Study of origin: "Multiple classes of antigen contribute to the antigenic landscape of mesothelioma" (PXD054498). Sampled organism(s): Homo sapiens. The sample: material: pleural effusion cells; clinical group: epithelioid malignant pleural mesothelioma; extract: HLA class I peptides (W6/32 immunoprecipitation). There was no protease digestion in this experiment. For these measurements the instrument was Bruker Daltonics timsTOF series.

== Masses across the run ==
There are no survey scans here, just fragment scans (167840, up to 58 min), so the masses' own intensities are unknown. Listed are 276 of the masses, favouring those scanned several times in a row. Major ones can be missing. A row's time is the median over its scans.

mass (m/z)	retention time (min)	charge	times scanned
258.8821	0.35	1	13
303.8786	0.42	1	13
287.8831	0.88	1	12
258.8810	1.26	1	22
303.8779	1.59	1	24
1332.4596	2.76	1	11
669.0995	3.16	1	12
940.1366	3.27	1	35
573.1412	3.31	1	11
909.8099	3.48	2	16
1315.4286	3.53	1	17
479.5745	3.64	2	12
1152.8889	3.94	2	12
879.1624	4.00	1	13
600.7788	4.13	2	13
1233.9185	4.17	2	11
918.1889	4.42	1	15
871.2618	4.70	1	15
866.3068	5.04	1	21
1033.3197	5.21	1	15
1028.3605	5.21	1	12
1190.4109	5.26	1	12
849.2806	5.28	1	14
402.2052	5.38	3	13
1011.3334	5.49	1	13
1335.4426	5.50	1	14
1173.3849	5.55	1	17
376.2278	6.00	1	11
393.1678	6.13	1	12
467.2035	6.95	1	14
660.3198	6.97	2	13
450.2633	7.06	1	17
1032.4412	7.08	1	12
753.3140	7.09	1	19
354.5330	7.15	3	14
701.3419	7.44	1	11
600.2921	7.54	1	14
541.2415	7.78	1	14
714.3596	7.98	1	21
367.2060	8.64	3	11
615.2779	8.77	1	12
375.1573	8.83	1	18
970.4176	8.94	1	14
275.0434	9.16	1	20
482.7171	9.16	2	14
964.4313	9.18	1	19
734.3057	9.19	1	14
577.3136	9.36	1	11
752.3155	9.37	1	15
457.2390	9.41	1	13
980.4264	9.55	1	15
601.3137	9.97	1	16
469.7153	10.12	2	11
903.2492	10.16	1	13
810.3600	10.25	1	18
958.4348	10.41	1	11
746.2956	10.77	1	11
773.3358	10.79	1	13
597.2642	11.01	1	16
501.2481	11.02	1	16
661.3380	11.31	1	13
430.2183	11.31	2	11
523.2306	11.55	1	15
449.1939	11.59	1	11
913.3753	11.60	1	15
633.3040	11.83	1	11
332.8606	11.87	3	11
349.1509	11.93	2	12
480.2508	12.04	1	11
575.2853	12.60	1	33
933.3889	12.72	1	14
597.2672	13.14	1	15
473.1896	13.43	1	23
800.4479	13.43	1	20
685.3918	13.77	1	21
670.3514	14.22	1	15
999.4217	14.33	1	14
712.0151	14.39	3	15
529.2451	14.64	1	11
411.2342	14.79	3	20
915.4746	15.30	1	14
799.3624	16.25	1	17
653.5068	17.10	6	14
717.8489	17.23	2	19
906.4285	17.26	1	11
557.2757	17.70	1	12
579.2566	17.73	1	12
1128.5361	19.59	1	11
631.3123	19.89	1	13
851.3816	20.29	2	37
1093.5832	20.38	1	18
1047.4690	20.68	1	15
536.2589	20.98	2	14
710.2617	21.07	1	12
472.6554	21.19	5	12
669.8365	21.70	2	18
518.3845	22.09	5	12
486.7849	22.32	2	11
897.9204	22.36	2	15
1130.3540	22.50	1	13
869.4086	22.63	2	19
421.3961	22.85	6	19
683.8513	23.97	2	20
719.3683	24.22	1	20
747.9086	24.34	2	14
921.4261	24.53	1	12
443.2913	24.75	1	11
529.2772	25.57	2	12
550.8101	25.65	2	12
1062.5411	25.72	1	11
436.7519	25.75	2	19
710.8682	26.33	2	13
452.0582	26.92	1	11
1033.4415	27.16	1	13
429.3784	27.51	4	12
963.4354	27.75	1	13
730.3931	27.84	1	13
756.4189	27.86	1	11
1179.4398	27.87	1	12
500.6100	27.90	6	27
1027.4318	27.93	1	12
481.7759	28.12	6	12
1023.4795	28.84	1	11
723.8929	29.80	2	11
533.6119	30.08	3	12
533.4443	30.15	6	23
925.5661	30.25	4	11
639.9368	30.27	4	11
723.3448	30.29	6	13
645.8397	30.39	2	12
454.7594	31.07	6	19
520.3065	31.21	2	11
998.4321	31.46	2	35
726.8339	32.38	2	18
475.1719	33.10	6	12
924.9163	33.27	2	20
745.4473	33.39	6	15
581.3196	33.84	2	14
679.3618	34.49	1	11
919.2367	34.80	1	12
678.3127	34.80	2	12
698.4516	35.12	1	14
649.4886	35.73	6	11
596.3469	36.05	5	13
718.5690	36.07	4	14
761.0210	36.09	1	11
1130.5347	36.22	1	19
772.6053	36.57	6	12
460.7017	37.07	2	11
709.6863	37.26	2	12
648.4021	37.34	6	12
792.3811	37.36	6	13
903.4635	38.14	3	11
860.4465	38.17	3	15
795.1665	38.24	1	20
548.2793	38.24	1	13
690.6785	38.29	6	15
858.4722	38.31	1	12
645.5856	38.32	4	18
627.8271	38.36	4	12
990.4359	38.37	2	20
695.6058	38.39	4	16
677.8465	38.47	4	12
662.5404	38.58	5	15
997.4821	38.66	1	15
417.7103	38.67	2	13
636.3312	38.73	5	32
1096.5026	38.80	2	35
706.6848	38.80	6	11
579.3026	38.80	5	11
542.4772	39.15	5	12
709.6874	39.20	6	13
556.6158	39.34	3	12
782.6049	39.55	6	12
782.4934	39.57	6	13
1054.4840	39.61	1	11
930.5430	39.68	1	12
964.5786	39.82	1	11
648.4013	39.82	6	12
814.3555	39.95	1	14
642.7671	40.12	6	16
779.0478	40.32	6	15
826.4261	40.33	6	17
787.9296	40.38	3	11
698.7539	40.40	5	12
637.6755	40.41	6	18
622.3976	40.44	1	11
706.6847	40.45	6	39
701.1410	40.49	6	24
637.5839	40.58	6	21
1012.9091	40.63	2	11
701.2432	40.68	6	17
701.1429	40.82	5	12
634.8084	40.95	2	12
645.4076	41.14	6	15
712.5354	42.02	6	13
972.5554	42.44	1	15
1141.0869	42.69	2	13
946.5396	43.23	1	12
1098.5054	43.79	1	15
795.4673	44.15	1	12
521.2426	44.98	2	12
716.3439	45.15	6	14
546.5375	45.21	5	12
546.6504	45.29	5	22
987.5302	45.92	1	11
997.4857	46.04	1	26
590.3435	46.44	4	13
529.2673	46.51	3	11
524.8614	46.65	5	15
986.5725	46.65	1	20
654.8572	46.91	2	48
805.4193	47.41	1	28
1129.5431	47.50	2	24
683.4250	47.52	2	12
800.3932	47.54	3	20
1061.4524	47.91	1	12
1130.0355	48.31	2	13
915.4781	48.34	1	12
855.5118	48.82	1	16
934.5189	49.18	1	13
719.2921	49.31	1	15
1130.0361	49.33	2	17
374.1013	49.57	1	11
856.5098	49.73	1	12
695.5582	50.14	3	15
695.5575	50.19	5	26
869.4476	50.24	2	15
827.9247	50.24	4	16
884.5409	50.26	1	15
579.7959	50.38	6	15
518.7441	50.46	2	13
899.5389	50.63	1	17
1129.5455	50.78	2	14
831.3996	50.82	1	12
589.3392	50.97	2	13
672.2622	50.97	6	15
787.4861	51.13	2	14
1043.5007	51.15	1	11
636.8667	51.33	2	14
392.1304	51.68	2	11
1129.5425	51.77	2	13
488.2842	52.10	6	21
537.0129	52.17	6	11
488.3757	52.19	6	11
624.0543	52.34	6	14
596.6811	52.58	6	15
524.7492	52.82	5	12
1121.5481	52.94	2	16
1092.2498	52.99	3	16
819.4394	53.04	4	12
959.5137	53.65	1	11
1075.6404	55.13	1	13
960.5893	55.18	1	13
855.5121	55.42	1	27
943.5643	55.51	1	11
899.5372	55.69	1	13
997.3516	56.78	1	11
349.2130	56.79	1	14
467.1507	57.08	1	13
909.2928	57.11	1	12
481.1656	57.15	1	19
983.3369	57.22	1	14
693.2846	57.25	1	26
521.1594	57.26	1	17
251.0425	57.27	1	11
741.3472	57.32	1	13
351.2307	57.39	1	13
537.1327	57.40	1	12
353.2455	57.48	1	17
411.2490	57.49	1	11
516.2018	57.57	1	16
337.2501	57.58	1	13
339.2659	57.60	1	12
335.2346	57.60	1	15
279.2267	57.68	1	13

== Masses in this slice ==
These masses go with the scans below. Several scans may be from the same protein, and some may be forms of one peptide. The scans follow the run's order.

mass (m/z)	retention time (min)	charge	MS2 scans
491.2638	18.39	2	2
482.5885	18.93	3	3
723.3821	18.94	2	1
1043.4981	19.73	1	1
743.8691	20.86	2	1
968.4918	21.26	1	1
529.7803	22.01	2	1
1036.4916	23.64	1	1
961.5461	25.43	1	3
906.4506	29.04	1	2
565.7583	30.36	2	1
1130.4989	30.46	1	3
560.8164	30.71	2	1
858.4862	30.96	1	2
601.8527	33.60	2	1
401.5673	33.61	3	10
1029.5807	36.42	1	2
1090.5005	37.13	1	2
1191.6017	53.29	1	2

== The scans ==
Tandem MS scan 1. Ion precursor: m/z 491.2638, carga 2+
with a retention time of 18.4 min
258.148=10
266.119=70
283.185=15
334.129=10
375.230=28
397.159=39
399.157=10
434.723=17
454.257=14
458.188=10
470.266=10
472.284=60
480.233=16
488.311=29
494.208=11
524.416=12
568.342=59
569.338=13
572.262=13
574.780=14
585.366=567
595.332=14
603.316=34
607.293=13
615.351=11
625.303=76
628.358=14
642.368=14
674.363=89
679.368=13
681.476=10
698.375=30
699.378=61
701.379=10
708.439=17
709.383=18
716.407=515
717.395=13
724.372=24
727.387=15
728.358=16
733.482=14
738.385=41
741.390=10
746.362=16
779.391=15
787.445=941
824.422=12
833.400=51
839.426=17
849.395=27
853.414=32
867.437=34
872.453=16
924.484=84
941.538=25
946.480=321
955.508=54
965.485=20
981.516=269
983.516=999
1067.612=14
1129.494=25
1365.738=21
Explained peaks: b3 266.119 | y3 375.230 | b4 397.159 | y4 488.311 | b5 494.208 | y5-17 568.342 | y5-17 isotope 569.338 | y5 585.366 | b6 607.293 | y6-18 698.375 | y6-17 699.378 | y6 716.407 | b7-17 746.362 | y7 787.445 | b8-17 833.400 | y8 924.484 | parent 981.516
Proposed sequence: GHAMPIRSL (99%)
Protein: Superkiller complex protein 8 (SKIC8, Q9GZS3)

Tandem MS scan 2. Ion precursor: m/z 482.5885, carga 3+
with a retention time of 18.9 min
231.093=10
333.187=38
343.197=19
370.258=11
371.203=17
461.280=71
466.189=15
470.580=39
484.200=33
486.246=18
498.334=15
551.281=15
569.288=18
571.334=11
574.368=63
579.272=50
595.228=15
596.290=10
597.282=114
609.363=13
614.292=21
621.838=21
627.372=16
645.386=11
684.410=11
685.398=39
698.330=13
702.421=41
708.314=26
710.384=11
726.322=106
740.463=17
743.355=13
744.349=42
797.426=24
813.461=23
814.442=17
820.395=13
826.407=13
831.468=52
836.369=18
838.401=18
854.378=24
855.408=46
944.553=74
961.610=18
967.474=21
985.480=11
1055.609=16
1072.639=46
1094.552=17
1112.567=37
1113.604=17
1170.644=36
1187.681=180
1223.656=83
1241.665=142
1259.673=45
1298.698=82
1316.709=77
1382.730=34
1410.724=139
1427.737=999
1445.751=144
Explained peaks: a2 231.093 | y2 333.187 | y5-17^2 343.197 | y3 461.280 | b4-18 484.200 | internal EDKL 486.246 | internal QIKK 498.334 | y4 574.368 | b5-18 597.282 | y5-17 685.398 | y5 702.421 | b6-18 726.322 | b6 744.349 | y6-18 813.461 | y6-17 814.442 | y6 831.468 | b7-18 854.378 | y7 944.553 | b8-18 967.474 | b8 985.480 | y8-17 1055.609 | y8 1072.639 | b9 1113.604 | y9-17 1170.644 | y9 1187.681 | b10-18 1223.656 | b10 1241.665 | y10-18 1298.698 | y10 1316.709 | parent 1445.751
Proposed sequence: EEDKLEQIKKW (99%)
Protein: Prolyl 4-hydroxylase subunit alpha-1 (P4HA1, P13674)

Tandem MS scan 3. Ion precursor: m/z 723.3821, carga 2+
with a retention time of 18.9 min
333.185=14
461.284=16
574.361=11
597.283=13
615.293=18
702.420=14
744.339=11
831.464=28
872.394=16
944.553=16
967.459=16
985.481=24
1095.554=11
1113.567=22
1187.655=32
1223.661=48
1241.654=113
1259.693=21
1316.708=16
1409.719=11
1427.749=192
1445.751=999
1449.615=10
Same neutral mass as scan 2, at another charge and at about the same time. The peaks in common include that scan's y2, y3, y4, y5, y6, y7, y9 and y10.
Explained peaks: y2 333.185 | y3 461.284 | y4 574.361 | b5-18 597.283 | b5 615.293 | y5 702.420 | b6 744.339 | y6 831.464 | b7 872.394 | y7 944.553 | b8-18 967.459 | b8 985.481 | b9-18 1095.554 | b9 1113.567 | y9 1187.655 | b10-18 1223.661 | b10 1241.654 | y10 1316.708 | parent 1445.751
Proposed sequence: EEDKLEQIKKW (99%)
Protein: Prolyl 4-hydroxylase subunit alpha-1 (P4HA1, P13674)

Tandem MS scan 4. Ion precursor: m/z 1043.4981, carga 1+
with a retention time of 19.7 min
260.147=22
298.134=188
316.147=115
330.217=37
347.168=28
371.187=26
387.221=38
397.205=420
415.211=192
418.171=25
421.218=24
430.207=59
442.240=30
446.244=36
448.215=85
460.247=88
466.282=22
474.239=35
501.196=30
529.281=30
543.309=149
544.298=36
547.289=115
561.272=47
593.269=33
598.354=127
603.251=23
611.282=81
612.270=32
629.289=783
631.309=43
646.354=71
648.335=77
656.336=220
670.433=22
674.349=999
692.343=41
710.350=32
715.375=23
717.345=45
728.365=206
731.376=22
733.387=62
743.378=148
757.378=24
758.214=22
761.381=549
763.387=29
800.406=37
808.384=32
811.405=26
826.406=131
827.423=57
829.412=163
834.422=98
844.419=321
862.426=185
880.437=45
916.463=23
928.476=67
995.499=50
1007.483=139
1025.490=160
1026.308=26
Explained peaks: b3 316.147 | internal KMS 347.168 | a4 387.221 | b4-18 397.205 | b4 415.211 | internal VKMS 446.244 | internal KMST 448.215 | y4 501.196 | b5 543.309 | y5-18 611.282 | y5-17 612.270 | y5 629.289 | a6 646.354 | b6-18 656.336 | b6 674.349 | y6-18 710.350 | y6 728.365 | a7 733.387 | b7-18 743.378 | b7 761.381 | y7-18 811.405 | y7 829.412 | a8 834.422 | b8-18 844.419 | b8 862.426 | y8 928.476 | parent-18 1025.490
Proposed sequence: DVTVKMSTY (99%)
Protein: Endoplasmic reticulum aminopeptidase 1 (ERAP1, Q9NZ08)

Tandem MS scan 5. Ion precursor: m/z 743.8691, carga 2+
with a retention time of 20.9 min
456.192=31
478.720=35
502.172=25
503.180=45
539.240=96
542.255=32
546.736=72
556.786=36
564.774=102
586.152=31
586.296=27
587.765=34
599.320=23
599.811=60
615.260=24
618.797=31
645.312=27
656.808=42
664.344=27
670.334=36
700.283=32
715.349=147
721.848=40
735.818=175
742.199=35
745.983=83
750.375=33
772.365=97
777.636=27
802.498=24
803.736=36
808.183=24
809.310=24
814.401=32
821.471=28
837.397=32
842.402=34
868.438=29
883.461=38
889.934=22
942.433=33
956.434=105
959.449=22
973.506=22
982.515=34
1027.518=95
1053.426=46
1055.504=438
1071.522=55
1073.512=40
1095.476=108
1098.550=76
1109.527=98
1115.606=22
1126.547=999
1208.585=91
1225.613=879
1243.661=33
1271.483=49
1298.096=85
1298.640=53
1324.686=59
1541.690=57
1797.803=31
Explained peaks: b8^2 478.720 | b4 502.172 | b5 615.260 | a7 814.401 | b7 842.402 | b8 956.434 | a9 1027.518 | b9 1055.504 | a10 1098.550 | b10-17 1109.527 | b10 1126.547 | b11-17 1208.585 | b11 1225.613 | y12 1243.661 | b12 1324.686
Proposed sequence: NEEEIRANVAVVSG (99%)
Protein: Syntenin-1 (SDCBP, O00560)

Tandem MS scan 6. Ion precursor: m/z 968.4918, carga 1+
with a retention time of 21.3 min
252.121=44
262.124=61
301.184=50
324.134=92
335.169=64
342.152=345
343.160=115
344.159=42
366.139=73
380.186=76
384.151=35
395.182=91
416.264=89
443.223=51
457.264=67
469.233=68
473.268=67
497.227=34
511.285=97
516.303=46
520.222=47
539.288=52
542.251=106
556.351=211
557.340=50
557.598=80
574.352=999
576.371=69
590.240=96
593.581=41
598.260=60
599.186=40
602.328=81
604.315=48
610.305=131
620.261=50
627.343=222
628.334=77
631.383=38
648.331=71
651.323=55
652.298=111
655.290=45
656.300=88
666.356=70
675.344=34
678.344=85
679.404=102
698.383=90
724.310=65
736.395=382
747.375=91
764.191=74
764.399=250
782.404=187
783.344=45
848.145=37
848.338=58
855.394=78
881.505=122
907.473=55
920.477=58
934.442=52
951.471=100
Explained peaks: y2 342.152 | y2 isotope 343.160 | y2 2nd isotope 344.159 | y3-18 395.182 | b6-17 539.288 | y5 598.260 | b7-17 610.305 | b7 627.343 | y6 655.290 | y7-18 724.310 | a8 736.395 | b8-17 747.375 | b8 764.399 | y8 855.394 | parent-17 951.471
Proposed sequence: ILSGNAAHW (99%)
Protein: Complement receptor type 1 (CR1, P17927)

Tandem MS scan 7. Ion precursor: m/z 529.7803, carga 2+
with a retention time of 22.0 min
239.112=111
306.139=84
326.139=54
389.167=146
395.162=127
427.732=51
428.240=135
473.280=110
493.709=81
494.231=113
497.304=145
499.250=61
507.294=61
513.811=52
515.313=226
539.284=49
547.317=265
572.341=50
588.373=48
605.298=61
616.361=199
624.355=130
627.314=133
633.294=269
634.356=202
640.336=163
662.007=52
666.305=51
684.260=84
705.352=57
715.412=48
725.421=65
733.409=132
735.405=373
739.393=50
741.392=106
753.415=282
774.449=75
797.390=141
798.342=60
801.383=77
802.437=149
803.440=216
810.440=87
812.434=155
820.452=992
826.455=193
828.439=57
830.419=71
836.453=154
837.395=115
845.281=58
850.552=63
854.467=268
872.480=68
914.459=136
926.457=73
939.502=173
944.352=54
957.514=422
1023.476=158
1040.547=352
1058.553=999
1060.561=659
Explained peaks: b2 239.112 | y2 306.139 | b3 326.139 | b4-18 395.162 | b8^2 427.732 | b5-18 494.231 | y4 547.317 | b6 640.336 | y6-18 715.412 | a7 725.421 | y6 733.409 | b7-18 735.405 | b7 753.415 | y7-18 802.437 | y7-17 803.440 | y7 820.452 | b8-18 836.453 | b8 854.467 | y8-18 939.502 | y8 957.514 | parent 1058.553
Proposed sequence: THSSVKLTW (99%)
Protein: Golgi-associated kinase 1B (GASK1B, Q6UWH4)

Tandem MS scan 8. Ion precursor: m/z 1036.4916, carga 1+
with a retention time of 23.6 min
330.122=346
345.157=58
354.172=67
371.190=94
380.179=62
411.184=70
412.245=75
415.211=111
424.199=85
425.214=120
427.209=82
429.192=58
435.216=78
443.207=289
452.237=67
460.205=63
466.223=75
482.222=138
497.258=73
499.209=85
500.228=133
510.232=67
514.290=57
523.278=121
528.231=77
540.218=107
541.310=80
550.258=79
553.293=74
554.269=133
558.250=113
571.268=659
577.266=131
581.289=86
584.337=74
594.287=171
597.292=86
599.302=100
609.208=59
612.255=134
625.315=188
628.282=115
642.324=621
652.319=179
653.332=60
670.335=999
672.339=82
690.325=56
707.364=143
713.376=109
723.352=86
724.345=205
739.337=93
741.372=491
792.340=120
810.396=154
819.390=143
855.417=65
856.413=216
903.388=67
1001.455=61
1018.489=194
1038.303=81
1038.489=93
Explained peaks: b3 330.122 | internal ELQ 371.190 | a4 415.211 | b4 443.207 | y4 466.223 | internal EELQ 500.228 | b5 571.268 | y5-17 577.266 | y5 594.287 | b6-18 652.319 | b6-18 isotope 653.332 | b6 670.335 | y6-17 690.325 | y6 707.364 | a7 713.376 | b7-18 723.352 | b7-17 724.345 | b7 741.372 | y7-17 819.390 | b8 855.417 | parent-18 1018.489
Proposed sequence: AEELQVANY (99%)
Protein: Prolyl 4-hydroxylase subunit alpha-1 (P4HA1, P13674)

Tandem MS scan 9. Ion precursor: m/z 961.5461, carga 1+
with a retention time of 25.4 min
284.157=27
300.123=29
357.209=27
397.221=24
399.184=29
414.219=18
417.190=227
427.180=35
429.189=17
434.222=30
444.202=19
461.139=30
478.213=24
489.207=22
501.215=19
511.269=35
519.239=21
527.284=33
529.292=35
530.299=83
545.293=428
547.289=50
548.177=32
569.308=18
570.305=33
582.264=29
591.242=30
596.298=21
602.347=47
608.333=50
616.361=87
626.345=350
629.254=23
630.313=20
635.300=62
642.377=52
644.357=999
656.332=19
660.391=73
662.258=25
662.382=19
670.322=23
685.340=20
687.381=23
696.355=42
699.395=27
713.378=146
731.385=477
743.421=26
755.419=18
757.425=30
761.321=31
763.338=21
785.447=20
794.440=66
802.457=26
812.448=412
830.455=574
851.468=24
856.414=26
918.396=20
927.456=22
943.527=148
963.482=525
Explained peaks: internal IDK 357.209 | b4-18 399.184 | b4 417.190 | b5-18 527.284 | b5 545.293 | a6 616.361 | b6-18 626.345 | y6-18 642.377 | b6 644.357 | y6 660.391 | b7-18 713.378 | b7 731.385 | a8 802.457 | b8-18 812.448 | b8 830.455 | parent-18 943.527
Proposed sequence: STIDKVSVL (99%)
Protein: Prolyl 4-hydroxylase subunit alpha-1 (P4HA1, P13674)

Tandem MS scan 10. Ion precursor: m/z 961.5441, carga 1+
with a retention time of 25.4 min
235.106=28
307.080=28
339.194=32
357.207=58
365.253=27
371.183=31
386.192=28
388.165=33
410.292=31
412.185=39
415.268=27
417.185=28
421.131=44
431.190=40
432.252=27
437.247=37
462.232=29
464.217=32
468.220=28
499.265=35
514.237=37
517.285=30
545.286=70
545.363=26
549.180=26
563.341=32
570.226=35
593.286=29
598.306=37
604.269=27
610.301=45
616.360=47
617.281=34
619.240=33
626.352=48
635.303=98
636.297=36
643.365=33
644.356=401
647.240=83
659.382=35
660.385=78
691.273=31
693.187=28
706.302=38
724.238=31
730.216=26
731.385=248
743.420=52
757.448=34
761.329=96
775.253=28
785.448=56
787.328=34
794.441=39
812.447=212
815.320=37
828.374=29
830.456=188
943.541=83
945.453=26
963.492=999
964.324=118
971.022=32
Same precursor as scan 9 and at about the same time. Recurring here: scan 9's b4, b5, b6, b7, b8 and y6.
Explained peaks: internal IDK 357.207 | b4 417.185 | a5 517.285 | b5 545.286 | y5 545.363 | a6 616.360 | b6-18 626.352 | y6-17 643.365 | b6 644.356 | y6 660.385 | b7 731.385 | b8-18 812.447 | b8 830.456 | parent-18 943.541
Proposed sequence: STIDKVSVL (99%)
Protein: Prolyl 4-hydroxylase subunit alpha-1 (P4HA1, P13674)

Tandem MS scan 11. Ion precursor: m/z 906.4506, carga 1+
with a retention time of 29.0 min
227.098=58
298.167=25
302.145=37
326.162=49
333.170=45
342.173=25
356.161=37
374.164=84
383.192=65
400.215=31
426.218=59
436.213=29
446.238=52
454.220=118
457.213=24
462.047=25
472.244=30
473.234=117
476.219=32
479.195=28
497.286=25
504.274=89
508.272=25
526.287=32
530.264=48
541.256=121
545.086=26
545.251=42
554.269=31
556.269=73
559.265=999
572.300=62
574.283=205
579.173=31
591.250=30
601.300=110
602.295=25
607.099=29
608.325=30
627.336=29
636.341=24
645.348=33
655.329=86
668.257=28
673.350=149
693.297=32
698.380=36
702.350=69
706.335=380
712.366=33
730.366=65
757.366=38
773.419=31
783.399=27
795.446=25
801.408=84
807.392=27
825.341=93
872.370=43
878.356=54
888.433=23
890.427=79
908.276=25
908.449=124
Explained peaks: internal PE 227.098 | y4 333.170 | internal FPE-18 356.161 | internal FPE 374.164 | internal PEVG 383.192 | internal PEVGA 454.220 | internal VFPE 473.234 | y6-18 541.256 | b5-18 556.269 | y6 559.265 | b5 574.283 | a6 645.348 | b6 673.350 | y7 706.335 | b7-18 712.366 | b7 730.366 | a8 773.419 | b8-18 783.399 | b8 801.408 | parent-18 888.433
Proposed sequence: TVFPEVGAS (99%)
Protein: Prolyl 4-hydroxylase subunit alpha-1 (P4HA1, P13674)

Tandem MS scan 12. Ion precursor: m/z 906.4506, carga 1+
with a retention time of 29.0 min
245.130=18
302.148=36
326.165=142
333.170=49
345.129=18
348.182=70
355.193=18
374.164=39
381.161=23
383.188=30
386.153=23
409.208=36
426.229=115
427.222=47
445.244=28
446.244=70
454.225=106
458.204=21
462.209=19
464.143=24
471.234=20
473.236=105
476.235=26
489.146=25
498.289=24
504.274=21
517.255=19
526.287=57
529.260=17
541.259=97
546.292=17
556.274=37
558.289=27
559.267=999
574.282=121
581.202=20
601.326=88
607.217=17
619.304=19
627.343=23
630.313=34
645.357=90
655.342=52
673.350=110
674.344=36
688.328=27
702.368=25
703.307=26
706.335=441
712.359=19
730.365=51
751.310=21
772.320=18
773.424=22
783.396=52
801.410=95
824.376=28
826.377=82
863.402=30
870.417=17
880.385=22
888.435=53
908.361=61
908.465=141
Same precursor as scan 11 and at about the same time. The peaks in common include that scan's b5, b6, b7, b8, y4, y6 and y7.
Explained peaks: internal FP 245.130 | internal PEV 326.165 | y4 333.170 | b3 348.182 | internal FPE 374.164 | internal PEVG 383.188 | b4-18 427.222 | b4 445.244 | internal PEVGA 454.225 | y5 462.209 | internal VFPE 473.236 | y6-18 541.259 | a5 546.292 | b5-18 556.274 | y6 559.267 | b5 574.282 | a6 645.357 | b6-18 655.342 | b6 673.350 | b6 isotope 674.344 | y7-18 688.328 | a7 702.368 | y7 706.335 | b7-18 712.359 | b7 730.365 | b8-18 783.396 | b8 801.410 | parent-18 888.435
Proposed sequence: TVFPEVGAS (99%)
Protein: Prolyl 4-hydroxylase subunit alpha-1 (P4HA1, P13674)

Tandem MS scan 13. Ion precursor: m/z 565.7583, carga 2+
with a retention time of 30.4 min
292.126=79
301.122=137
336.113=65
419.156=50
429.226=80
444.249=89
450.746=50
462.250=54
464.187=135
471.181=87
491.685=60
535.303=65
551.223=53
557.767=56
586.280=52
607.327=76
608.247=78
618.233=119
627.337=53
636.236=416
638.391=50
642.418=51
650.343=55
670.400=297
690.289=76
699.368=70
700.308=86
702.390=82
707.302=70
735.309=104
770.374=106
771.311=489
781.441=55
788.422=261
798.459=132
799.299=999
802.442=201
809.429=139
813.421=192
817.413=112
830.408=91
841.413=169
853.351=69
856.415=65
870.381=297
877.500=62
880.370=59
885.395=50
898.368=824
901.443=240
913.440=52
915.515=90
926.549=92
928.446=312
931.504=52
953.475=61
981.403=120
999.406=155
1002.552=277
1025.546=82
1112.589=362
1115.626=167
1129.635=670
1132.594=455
Explained peaks: b2 301.122 | internal YGD 336.113 | b3 464.187 | a5 608.247 | b5-18 618.233 | b5 636.236 | a6 771.311 | b6 799.299 | y7 830.408 | a7 870.381 | b7-18 880.370 | b7 898.368 | b8-18 981.403 | b8 999.406
Proposed sequence: YHYGDYVTL (99%)
Protein: Complement receptor type 1 (CR1, P17927)
Apparently also in the isolation window: KSIDLIQKW/2 at m/z 565.83, with b6 670.400 | b7 798.459 | y6 802.442 | y7 915.515 | b8 926.549 | y8 1002.552

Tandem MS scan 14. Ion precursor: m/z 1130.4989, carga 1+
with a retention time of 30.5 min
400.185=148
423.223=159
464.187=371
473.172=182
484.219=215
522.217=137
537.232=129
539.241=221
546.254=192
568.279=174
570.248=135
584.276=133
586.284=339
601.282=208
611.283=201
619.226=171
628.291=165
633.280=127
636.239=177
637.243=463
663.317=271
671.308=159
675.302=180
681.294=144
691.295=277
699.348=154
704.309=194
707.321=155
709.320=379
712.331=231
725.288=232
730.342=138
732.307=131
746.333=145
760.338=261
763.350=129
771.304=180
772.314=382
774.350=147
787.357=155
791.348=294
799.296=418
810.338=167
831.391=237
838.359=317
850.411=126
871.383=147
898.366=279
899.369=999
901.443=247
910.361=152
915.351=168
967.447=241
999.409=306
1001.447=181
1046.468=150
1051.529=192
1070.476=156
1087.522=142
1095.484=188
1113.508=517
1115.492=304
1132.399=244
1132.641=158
Same neutral mass as scan 13, at another charge and at about the same time. The peaks in common include scan 13's b3, b5, b6, b7 and b8.
Explained peaks: b3 464.187 | b5 636.239 | a6 771.304 | b6 799.296 | b7 898.366 | y8 967.447 | b8 999.409
Proposed sequence: YHYGDYVTL (99%)
Protein: Complement receptor type 1 (CR1, P17927)

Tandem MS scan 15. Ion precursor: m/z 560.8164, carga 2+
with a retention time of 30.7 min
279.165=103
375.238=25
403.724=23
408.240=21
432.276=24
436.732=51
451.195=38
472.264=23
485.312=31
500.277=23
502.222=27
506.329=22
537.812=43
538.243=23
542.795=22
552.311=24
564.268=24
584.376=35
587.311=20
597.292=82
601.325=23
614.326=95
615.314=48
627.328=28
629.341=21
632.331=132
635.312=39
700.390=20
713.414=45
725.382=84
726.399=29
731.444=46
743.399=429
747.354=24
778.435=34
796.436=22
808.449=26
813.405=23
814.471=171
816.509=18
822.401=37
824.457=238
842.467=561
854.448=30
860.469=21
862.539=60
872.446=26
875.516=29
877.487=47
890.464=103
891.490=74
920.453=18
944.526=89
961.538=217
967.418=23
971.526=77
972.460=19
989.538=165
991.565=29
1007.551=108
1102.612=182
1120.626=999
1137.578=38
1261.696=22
Explained peaks: y2 279.165 | internal KVF 375.238 | internal SRIK 485.312 | b4 502.222 | y4 506.329 | parent-17^2 552.311 | a5 587.311 | b5-18 597.292 | b5 615.314 | b6-18 725.382 | b6 743.399 | a7 814.471 | b7-18 824.457 | b7 842.467 | y7 862.539 | a8 961.538 | b8-18 971.526 | b8 989.538 | y8 991.565 | parent 1120.626
Proposed sequence: EESRIKVFL (99%)
Protein: Ribosomal RNA processing protein 1 homolog B (RRP1B, Q14684)

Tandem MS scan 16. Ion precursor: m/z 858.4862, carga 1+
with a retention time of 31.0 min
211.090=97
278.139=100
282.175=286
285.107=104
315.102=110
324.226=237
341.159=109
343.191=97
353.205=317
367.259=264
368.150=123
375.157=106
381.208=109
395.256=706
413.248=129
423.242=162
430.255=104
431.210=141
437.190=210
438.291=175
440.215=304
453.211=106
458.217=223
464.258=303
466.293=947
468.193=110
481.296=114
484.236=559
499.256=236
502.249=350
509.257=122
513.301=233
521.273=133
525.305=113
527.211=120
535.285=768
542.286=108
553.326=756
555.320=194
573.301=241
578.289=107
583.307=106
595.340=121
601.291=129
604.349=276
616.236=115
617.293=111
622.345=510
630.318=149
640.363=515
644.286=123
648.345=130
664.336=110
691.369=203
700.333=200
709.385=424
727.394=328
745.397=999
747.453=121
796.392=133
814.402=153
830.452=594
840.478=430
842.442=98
Explained peaks: internal PIA 282.175 | b3 324.226 | internal IAAS 343.191 | a4 367.259 | b4 395.256 | b5 466.293 | y6 535.285 | b6 553.326 | b7-18 622.345 | y7-18 630.318 | b7 640.363 | y7 648.345 | b8-18 709.385 | b8 727.394 | y8 745.397 | parent-18 840.478
Proposed sequence: LPIAASSSL (99%)
Protein: Superkiller complex protein 8 (SKIC8, Q9GZS3)

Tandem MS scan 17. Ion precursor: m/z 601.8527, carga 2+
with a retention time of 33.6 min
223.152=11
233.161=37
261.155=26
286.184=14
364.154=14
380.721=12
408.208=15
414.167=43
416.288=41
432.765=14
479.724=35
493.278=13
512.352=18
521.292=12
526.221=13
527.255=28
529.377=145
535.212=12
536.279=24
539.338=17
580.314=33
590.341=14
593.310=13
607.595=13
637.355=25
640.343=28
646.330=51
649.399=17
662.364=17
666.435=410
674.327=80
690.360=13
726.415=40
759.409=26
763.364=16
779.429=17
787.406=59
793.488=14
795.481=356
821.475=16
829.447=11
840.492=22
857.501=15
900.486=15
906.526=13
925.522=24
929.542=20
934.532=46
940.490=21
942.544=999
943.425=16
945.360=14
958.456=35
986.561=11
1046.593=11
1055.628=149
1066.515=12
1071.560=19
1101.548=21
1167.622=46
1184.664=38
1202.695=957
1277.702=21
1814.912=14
Explained peaks: a2 233.161 | b2 261.155 | y2-17 286.184 | internal FEH 414.167 | y3 416.288 | internal EHII 493.278 | y4-17 512.352 | internal IFEH 527.255 | y4 529.377 | a5 646.330 | y5-17 649.399 | y5 666.435 | b5 674.327 | a6 759.409 | b6 787.406 | y6 795.481 | b7 900.486 | y7-17 925.522 | y7 942.544 | y8 1055.628 | parent 1202.695
Proposed sequence: FIFEHIIKR (99%)
Protein: Syntenin-1 (SDCBP, O00560)

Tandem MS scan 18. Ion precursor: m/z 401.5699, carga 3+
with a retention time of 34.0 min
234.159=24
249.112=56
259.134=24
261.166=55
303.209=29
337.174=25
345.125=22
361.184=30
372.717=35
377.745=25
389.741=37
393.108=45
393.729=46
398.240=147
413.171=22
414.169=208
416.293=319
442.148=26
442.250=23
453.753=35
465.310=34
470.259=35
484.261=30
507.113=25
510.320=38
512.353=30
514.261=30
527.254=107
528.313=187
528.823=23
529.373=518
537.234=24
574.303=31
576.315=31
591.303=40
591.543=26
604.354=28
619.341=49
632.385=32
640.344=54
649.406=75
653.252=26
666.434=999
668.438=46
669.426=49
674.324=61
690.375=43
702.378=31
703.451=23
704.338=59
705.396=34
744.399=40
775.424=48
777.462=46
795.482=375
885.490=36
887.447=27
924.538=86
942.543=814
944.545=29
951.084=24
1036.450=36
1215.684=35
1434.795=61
Same neutral mass as scan 17, at another charge and at about the same time. The peaks in common include that scan's b5, y3, y4, y5, y6 and y7.
Explained peaks: y2 303.209 | y6^2 398.240 | internal FEH 414.169 | y3 416.293 | y4-17 512.353 | internal IFEH 527.254 | y8^2 528.313 | y8^2 isotope 528.823 | y4 529.373 | y5-17 649.406 | y5 666.434 | b5 674.324 | y6-18 777.462 | y6 795.482 | y7-18 924.538 | y7 942.543
Proposed sequence: FIFEHIIKR (99%)
Protein: Syntenin-1 (SDCBP, O00560)

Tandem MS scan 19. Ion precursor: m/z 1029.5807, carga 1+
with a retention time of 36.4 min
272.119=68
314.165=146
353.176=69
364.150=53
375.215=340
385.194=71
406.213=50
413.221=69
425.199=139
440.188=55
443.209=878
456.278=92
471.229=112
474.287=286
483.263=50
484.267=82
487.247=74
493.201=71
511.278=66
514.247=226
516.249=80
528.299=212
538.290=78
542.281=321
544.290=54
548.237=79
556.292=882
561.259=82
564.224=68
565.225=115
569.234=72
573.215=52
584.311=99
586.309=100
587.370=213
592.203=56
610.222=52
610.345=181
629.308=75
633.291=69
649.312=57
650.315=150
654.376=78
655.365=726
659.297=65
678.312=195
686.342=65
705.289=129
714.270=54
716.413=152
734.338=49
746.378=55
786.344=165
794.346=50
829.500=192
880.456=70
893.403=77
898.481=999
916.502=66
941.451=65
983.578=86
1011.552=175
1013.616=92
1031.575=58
Explained peaks: b3 314.165 | y3 375.215 | b4-18 425.199 | b4 443.209 | y4-18 456.278 | y4 474.287 | a5 528.299 | b5-18 538.290 | b5 556.292 | y5 587.370 | b6 655.365 | y6 716.413 | y7 829.500 | b8-18 880.456 | b8 898.481 | parent-18 1011.552
Proposed sequence: AEIEIVKDL (99%)
Protein: Prolyl 4-hydroxylase subunit alpha-1 (P4HA1, P13674)

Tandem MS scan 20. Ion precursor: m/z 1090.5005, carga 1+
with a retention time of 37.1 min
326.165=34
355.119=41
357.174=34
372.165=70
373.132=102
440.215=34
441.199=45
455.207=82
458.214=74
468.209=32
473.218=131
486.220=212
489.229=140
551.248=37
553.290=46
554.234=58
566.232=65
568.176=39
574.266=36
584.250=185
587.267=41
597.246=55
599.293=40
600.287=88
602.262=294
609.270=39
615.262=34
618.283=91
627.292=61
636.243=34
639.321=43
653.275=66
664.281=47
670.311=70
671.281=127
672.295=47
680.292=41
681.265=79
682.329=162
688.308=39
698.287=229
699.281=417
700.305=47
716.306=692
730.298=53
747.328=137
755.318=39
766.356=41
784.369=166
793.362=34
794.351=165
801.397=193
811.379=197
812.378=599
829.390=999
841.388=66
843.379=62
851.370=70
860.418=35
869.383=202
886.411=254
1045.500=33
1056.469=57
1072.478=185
Explained peaks: internal EEN-18 355.119 | internal ENI 357.174 | internal EEN 373.132 | b4-18 455.207 | b4 473.218 | internal IEEN 486.220 | a5 574.266 | b5-18 584.250 | b5 602.262 | y5 618.283 | a6 688.308 | b6-18 698.287 | b6-17 699.281 | b6 716.306 | y6-17 730.298 | y6 747.328 | a7 801.397 | b7-18 811.379 | b7-17 812.378 | b7 829.390 | y7-17 843.379 | y7 860.418 | b8-17 869.383 | b8 886.411 | parent-18 1072.478
Proposed sequence: ETIEENIGW (99%)
Protein: Endoplasmic reticulum aminopeptidase 1 (ERAP1, Q9NZ08)

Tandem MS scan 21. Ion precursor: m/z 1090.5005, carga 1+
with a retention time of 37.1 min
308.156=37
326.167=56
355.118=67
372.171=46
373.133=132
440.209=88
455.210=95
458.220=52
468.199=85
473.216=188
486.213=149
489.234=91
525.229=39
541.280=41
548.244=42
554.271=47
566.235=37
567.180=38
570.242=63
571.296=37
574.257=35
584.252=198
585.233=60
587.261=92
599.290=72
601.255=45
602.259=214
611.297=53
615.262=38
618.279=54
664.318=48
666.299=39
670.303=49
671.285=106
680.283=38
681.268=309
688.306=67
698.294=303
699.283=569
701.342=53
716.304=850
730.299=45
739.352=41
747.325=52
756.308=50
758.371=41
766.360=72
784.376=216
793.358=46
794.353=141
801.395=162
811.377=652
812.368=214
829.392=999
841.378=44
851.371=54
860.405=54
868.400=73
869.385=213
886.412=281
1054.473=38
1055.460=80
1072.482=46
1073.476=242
The same precursor as scan 20 and at about the same time. Shared peaks include scan 20's b4, b5, b6, b7, b8, y5, y6 and y7.
Explained peaks: internal EEN-18 355.118 | internal IEE 372.171 | internal EEN 373.133 | b4-18 455.210 | b4 473.216 | internal IEEN 486.213 | y4 489.234 | a5 574.257 | b5-18 584.252 | y5-17 601.255 | b5 602.259 | y5 618.279 | a6 688.306 | b6-18 698.294 | b6-17 699.283 | b6 716.304 | y6-17 730.299 | y6 747.325 | a7 801.395 | b7-18 811.377 | b7-17 812.368 | b7 829.392 | y7 860.405 | b8-18 868.400 | b8-17 869.385 | b8 886.412 | parent-18 1072.482 | parent-17 1073.476
Proposed sequence: ETIEENIGW (99%)
Protein: Endoplasmic reticulum aminopeptidase 1 (ERAP1, Q9NZ08)

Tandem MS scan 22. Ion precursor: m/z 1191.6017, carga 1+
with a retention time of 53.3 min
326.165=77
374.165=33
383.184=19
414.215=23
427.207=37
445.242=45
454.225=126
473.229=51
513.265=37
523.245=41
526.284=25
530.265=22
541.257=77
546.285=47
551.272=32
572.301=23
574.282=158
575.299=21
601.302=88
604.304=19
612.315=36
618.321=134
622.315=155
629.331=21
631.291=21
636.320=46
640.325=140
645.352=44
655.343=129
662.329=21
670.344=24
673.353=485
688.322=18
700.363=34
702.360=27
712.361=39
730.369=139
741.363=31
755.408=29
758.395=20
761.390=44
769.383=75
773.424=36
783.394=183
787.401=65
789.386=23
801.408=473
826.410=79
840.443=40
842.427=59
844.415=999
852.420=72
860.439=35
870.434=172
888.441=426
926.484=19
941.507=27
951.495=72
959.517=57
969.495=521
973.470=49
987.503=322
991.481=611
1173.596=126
Relative to scan 11, this peptide measures about 285.15 Da heavier. Recurring here: that scan's b5, b6, b7 and b8. Moved by the same mass: that scan's y4 to 618.321 (y6 here), y6 to 844.415 (y8 here), y7 to 991.481 (y9 here).
Explained peaks: internal PEV 326.165 | internal FPE 374.165 | internal PEVG 383.184 | b4 445.242 | internal PEVGA 454.225 | internal VFPE 473.229 | internal PEVGAS 541.257 | a5 546.285 | b5 574.282 | y6 618.321 | a6 645.352 | b6-18 655.343 | b6 673.353 | b7-18 712.361 | b7 730.369 | a8 773.424 | b8-18 783.394 | b8 801.408 | y8-18 826.410 | y8 844.415 | a9 860.439 | b9-18 870.434 | b9 888.441 | a10 959.517 | b10-18 969.495 | y9-18 973.470 | b10 987.503 | y9 991.481 | parent-18 1173.596
Proposed sequence: TVFPEVGASVW (99%)
Protein: Prolyl 4-hydroxylase subunit alpha-1 (P4HA1, P13674)

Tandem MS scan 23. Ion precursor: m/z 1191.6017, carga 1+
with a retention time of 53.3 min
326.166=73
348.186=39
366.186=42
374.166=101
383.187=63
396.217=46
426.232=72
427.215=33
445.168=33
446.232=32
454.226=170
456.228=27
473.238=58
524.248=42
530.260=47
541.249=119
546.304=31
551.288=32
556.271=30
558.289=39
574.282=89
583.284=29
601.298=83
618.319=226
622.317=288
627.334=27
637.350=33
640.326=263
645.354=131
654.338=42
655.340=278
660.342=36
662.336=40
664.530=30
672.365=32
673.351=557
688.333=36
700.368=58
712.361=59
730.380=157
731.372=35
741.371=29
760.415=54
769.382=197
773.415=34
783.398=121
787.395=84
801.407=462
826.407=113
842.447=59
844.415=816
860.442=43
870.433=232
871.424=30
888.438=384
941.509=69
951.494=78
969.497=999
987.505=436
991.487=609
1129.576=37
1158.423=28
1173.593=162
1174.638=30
Same precursor as scan 22 and at about the same time. Recurring here: that scan's b5, b6, b8, b9, b10, y6, y8 and y9.
Explained peaks: internal PEV 326.166 | b3 348.186 | internal FPE 374.166 | internal PEVG 383.187 | internal PEVGA 454.226 | internal VFPE 473.238 | internal PEVGAS 541.249 | b5-18 556.271 | b5 574.282 | y6 618.319 | a6 645.354 | b6-18 655.340 | b6 673.351 | b7-18 712.361 | a8 773.415 | b8-18 783.398 | b8 801.407 | y8-18 826.407 | y8 844.415 | a9 860.442 | b9-18 870.433 | b9-18 isotope 871.424 | b9 888.438 | b10-18 969.497 | b10 987.505 | y9 991.487 | parent-18 1173.593
Proposed sequence: TVFPEVGASVW (99%)
Protein: Prolyl 4-hydroxylase subunit alpha-1 (P4HA1, P13674)

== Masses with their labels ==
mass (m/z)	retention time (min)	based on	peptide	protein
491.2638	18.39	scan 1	GHAMPIRSL	SKIC8
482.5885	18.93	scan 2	EEDKLEQIKKW	P4HA1
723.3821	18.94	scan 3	EEDKLEQIKKW	P4HA1
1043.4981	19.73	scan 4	DVTVKMSTY	ERAP1
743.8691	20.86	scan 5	NEEEIRANVAVVSG	SDCBP
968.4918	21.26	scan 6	ILSGNAAHW	CR1
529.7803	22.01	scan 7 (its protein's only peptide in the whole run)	THSSVKLTW	GASK1B (rests on one peptide)
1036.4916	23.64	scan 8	AEELQVANY	P4HA1
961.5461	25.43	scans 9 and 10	STIDKVSVL	P4HA1
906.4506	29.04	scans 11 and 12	TVFPEVGAS	P4HA1
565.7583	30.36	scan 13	YHYGDYVTL	CR1
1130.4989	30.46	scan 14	YHYGDYVTL	CR1
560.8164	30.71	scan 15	EESRIKVFL	RRP1B
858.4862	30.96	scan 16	LPIAASSSL	SKIC8
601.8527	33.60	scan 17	FIFEHIIKR	SDCBP
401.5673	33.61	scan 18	FIFEHIIKR	SDCBP
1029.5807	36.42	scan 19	AEIEIVKDL	P4HA1
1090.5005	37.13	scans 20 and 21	ETIEENIGW	ERAP1
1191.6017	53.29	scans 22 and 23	TVFPEVGASVW	P4HA1

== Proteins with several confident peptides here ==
- Scans 1 and 16: 2 peptides of Superkiller complex protein 8 (SKIC8, Q9GZS3). These scans cover residues 76-84 and 188-196 of its 305 residues.
- Scans 2, 3, 8, 9, 10, 11, 12, 19, 22 and 23: 6 peptides of Prolyl 4-hydroxylase subunit alpha-1 (P4HA1, P13674). These scans cover residues 49-59, 200-208, 347-355, 412-420 and 466-476 of its 534 residues.
- Scans 4, 20 and 21: 2 peptides of Endoplasmic reticulum aminopeptidase 1 (ERAP1, Q9NZ08). These scans cover residues 237-245 and 913-921 of its 941 residues.
- Scans 5, 17 and 18: 2 peptides of Syntenin-1 (SDCBP, O00560). These scans cover residues 62-75 and 273-281 of its 298 residues.
- Scans 6, 13 and 14: 2 peptides of Complement receptor type 1 (CR1, P17927). These scans cover residues 596-604 and 1928-1936 of its 2039 residues.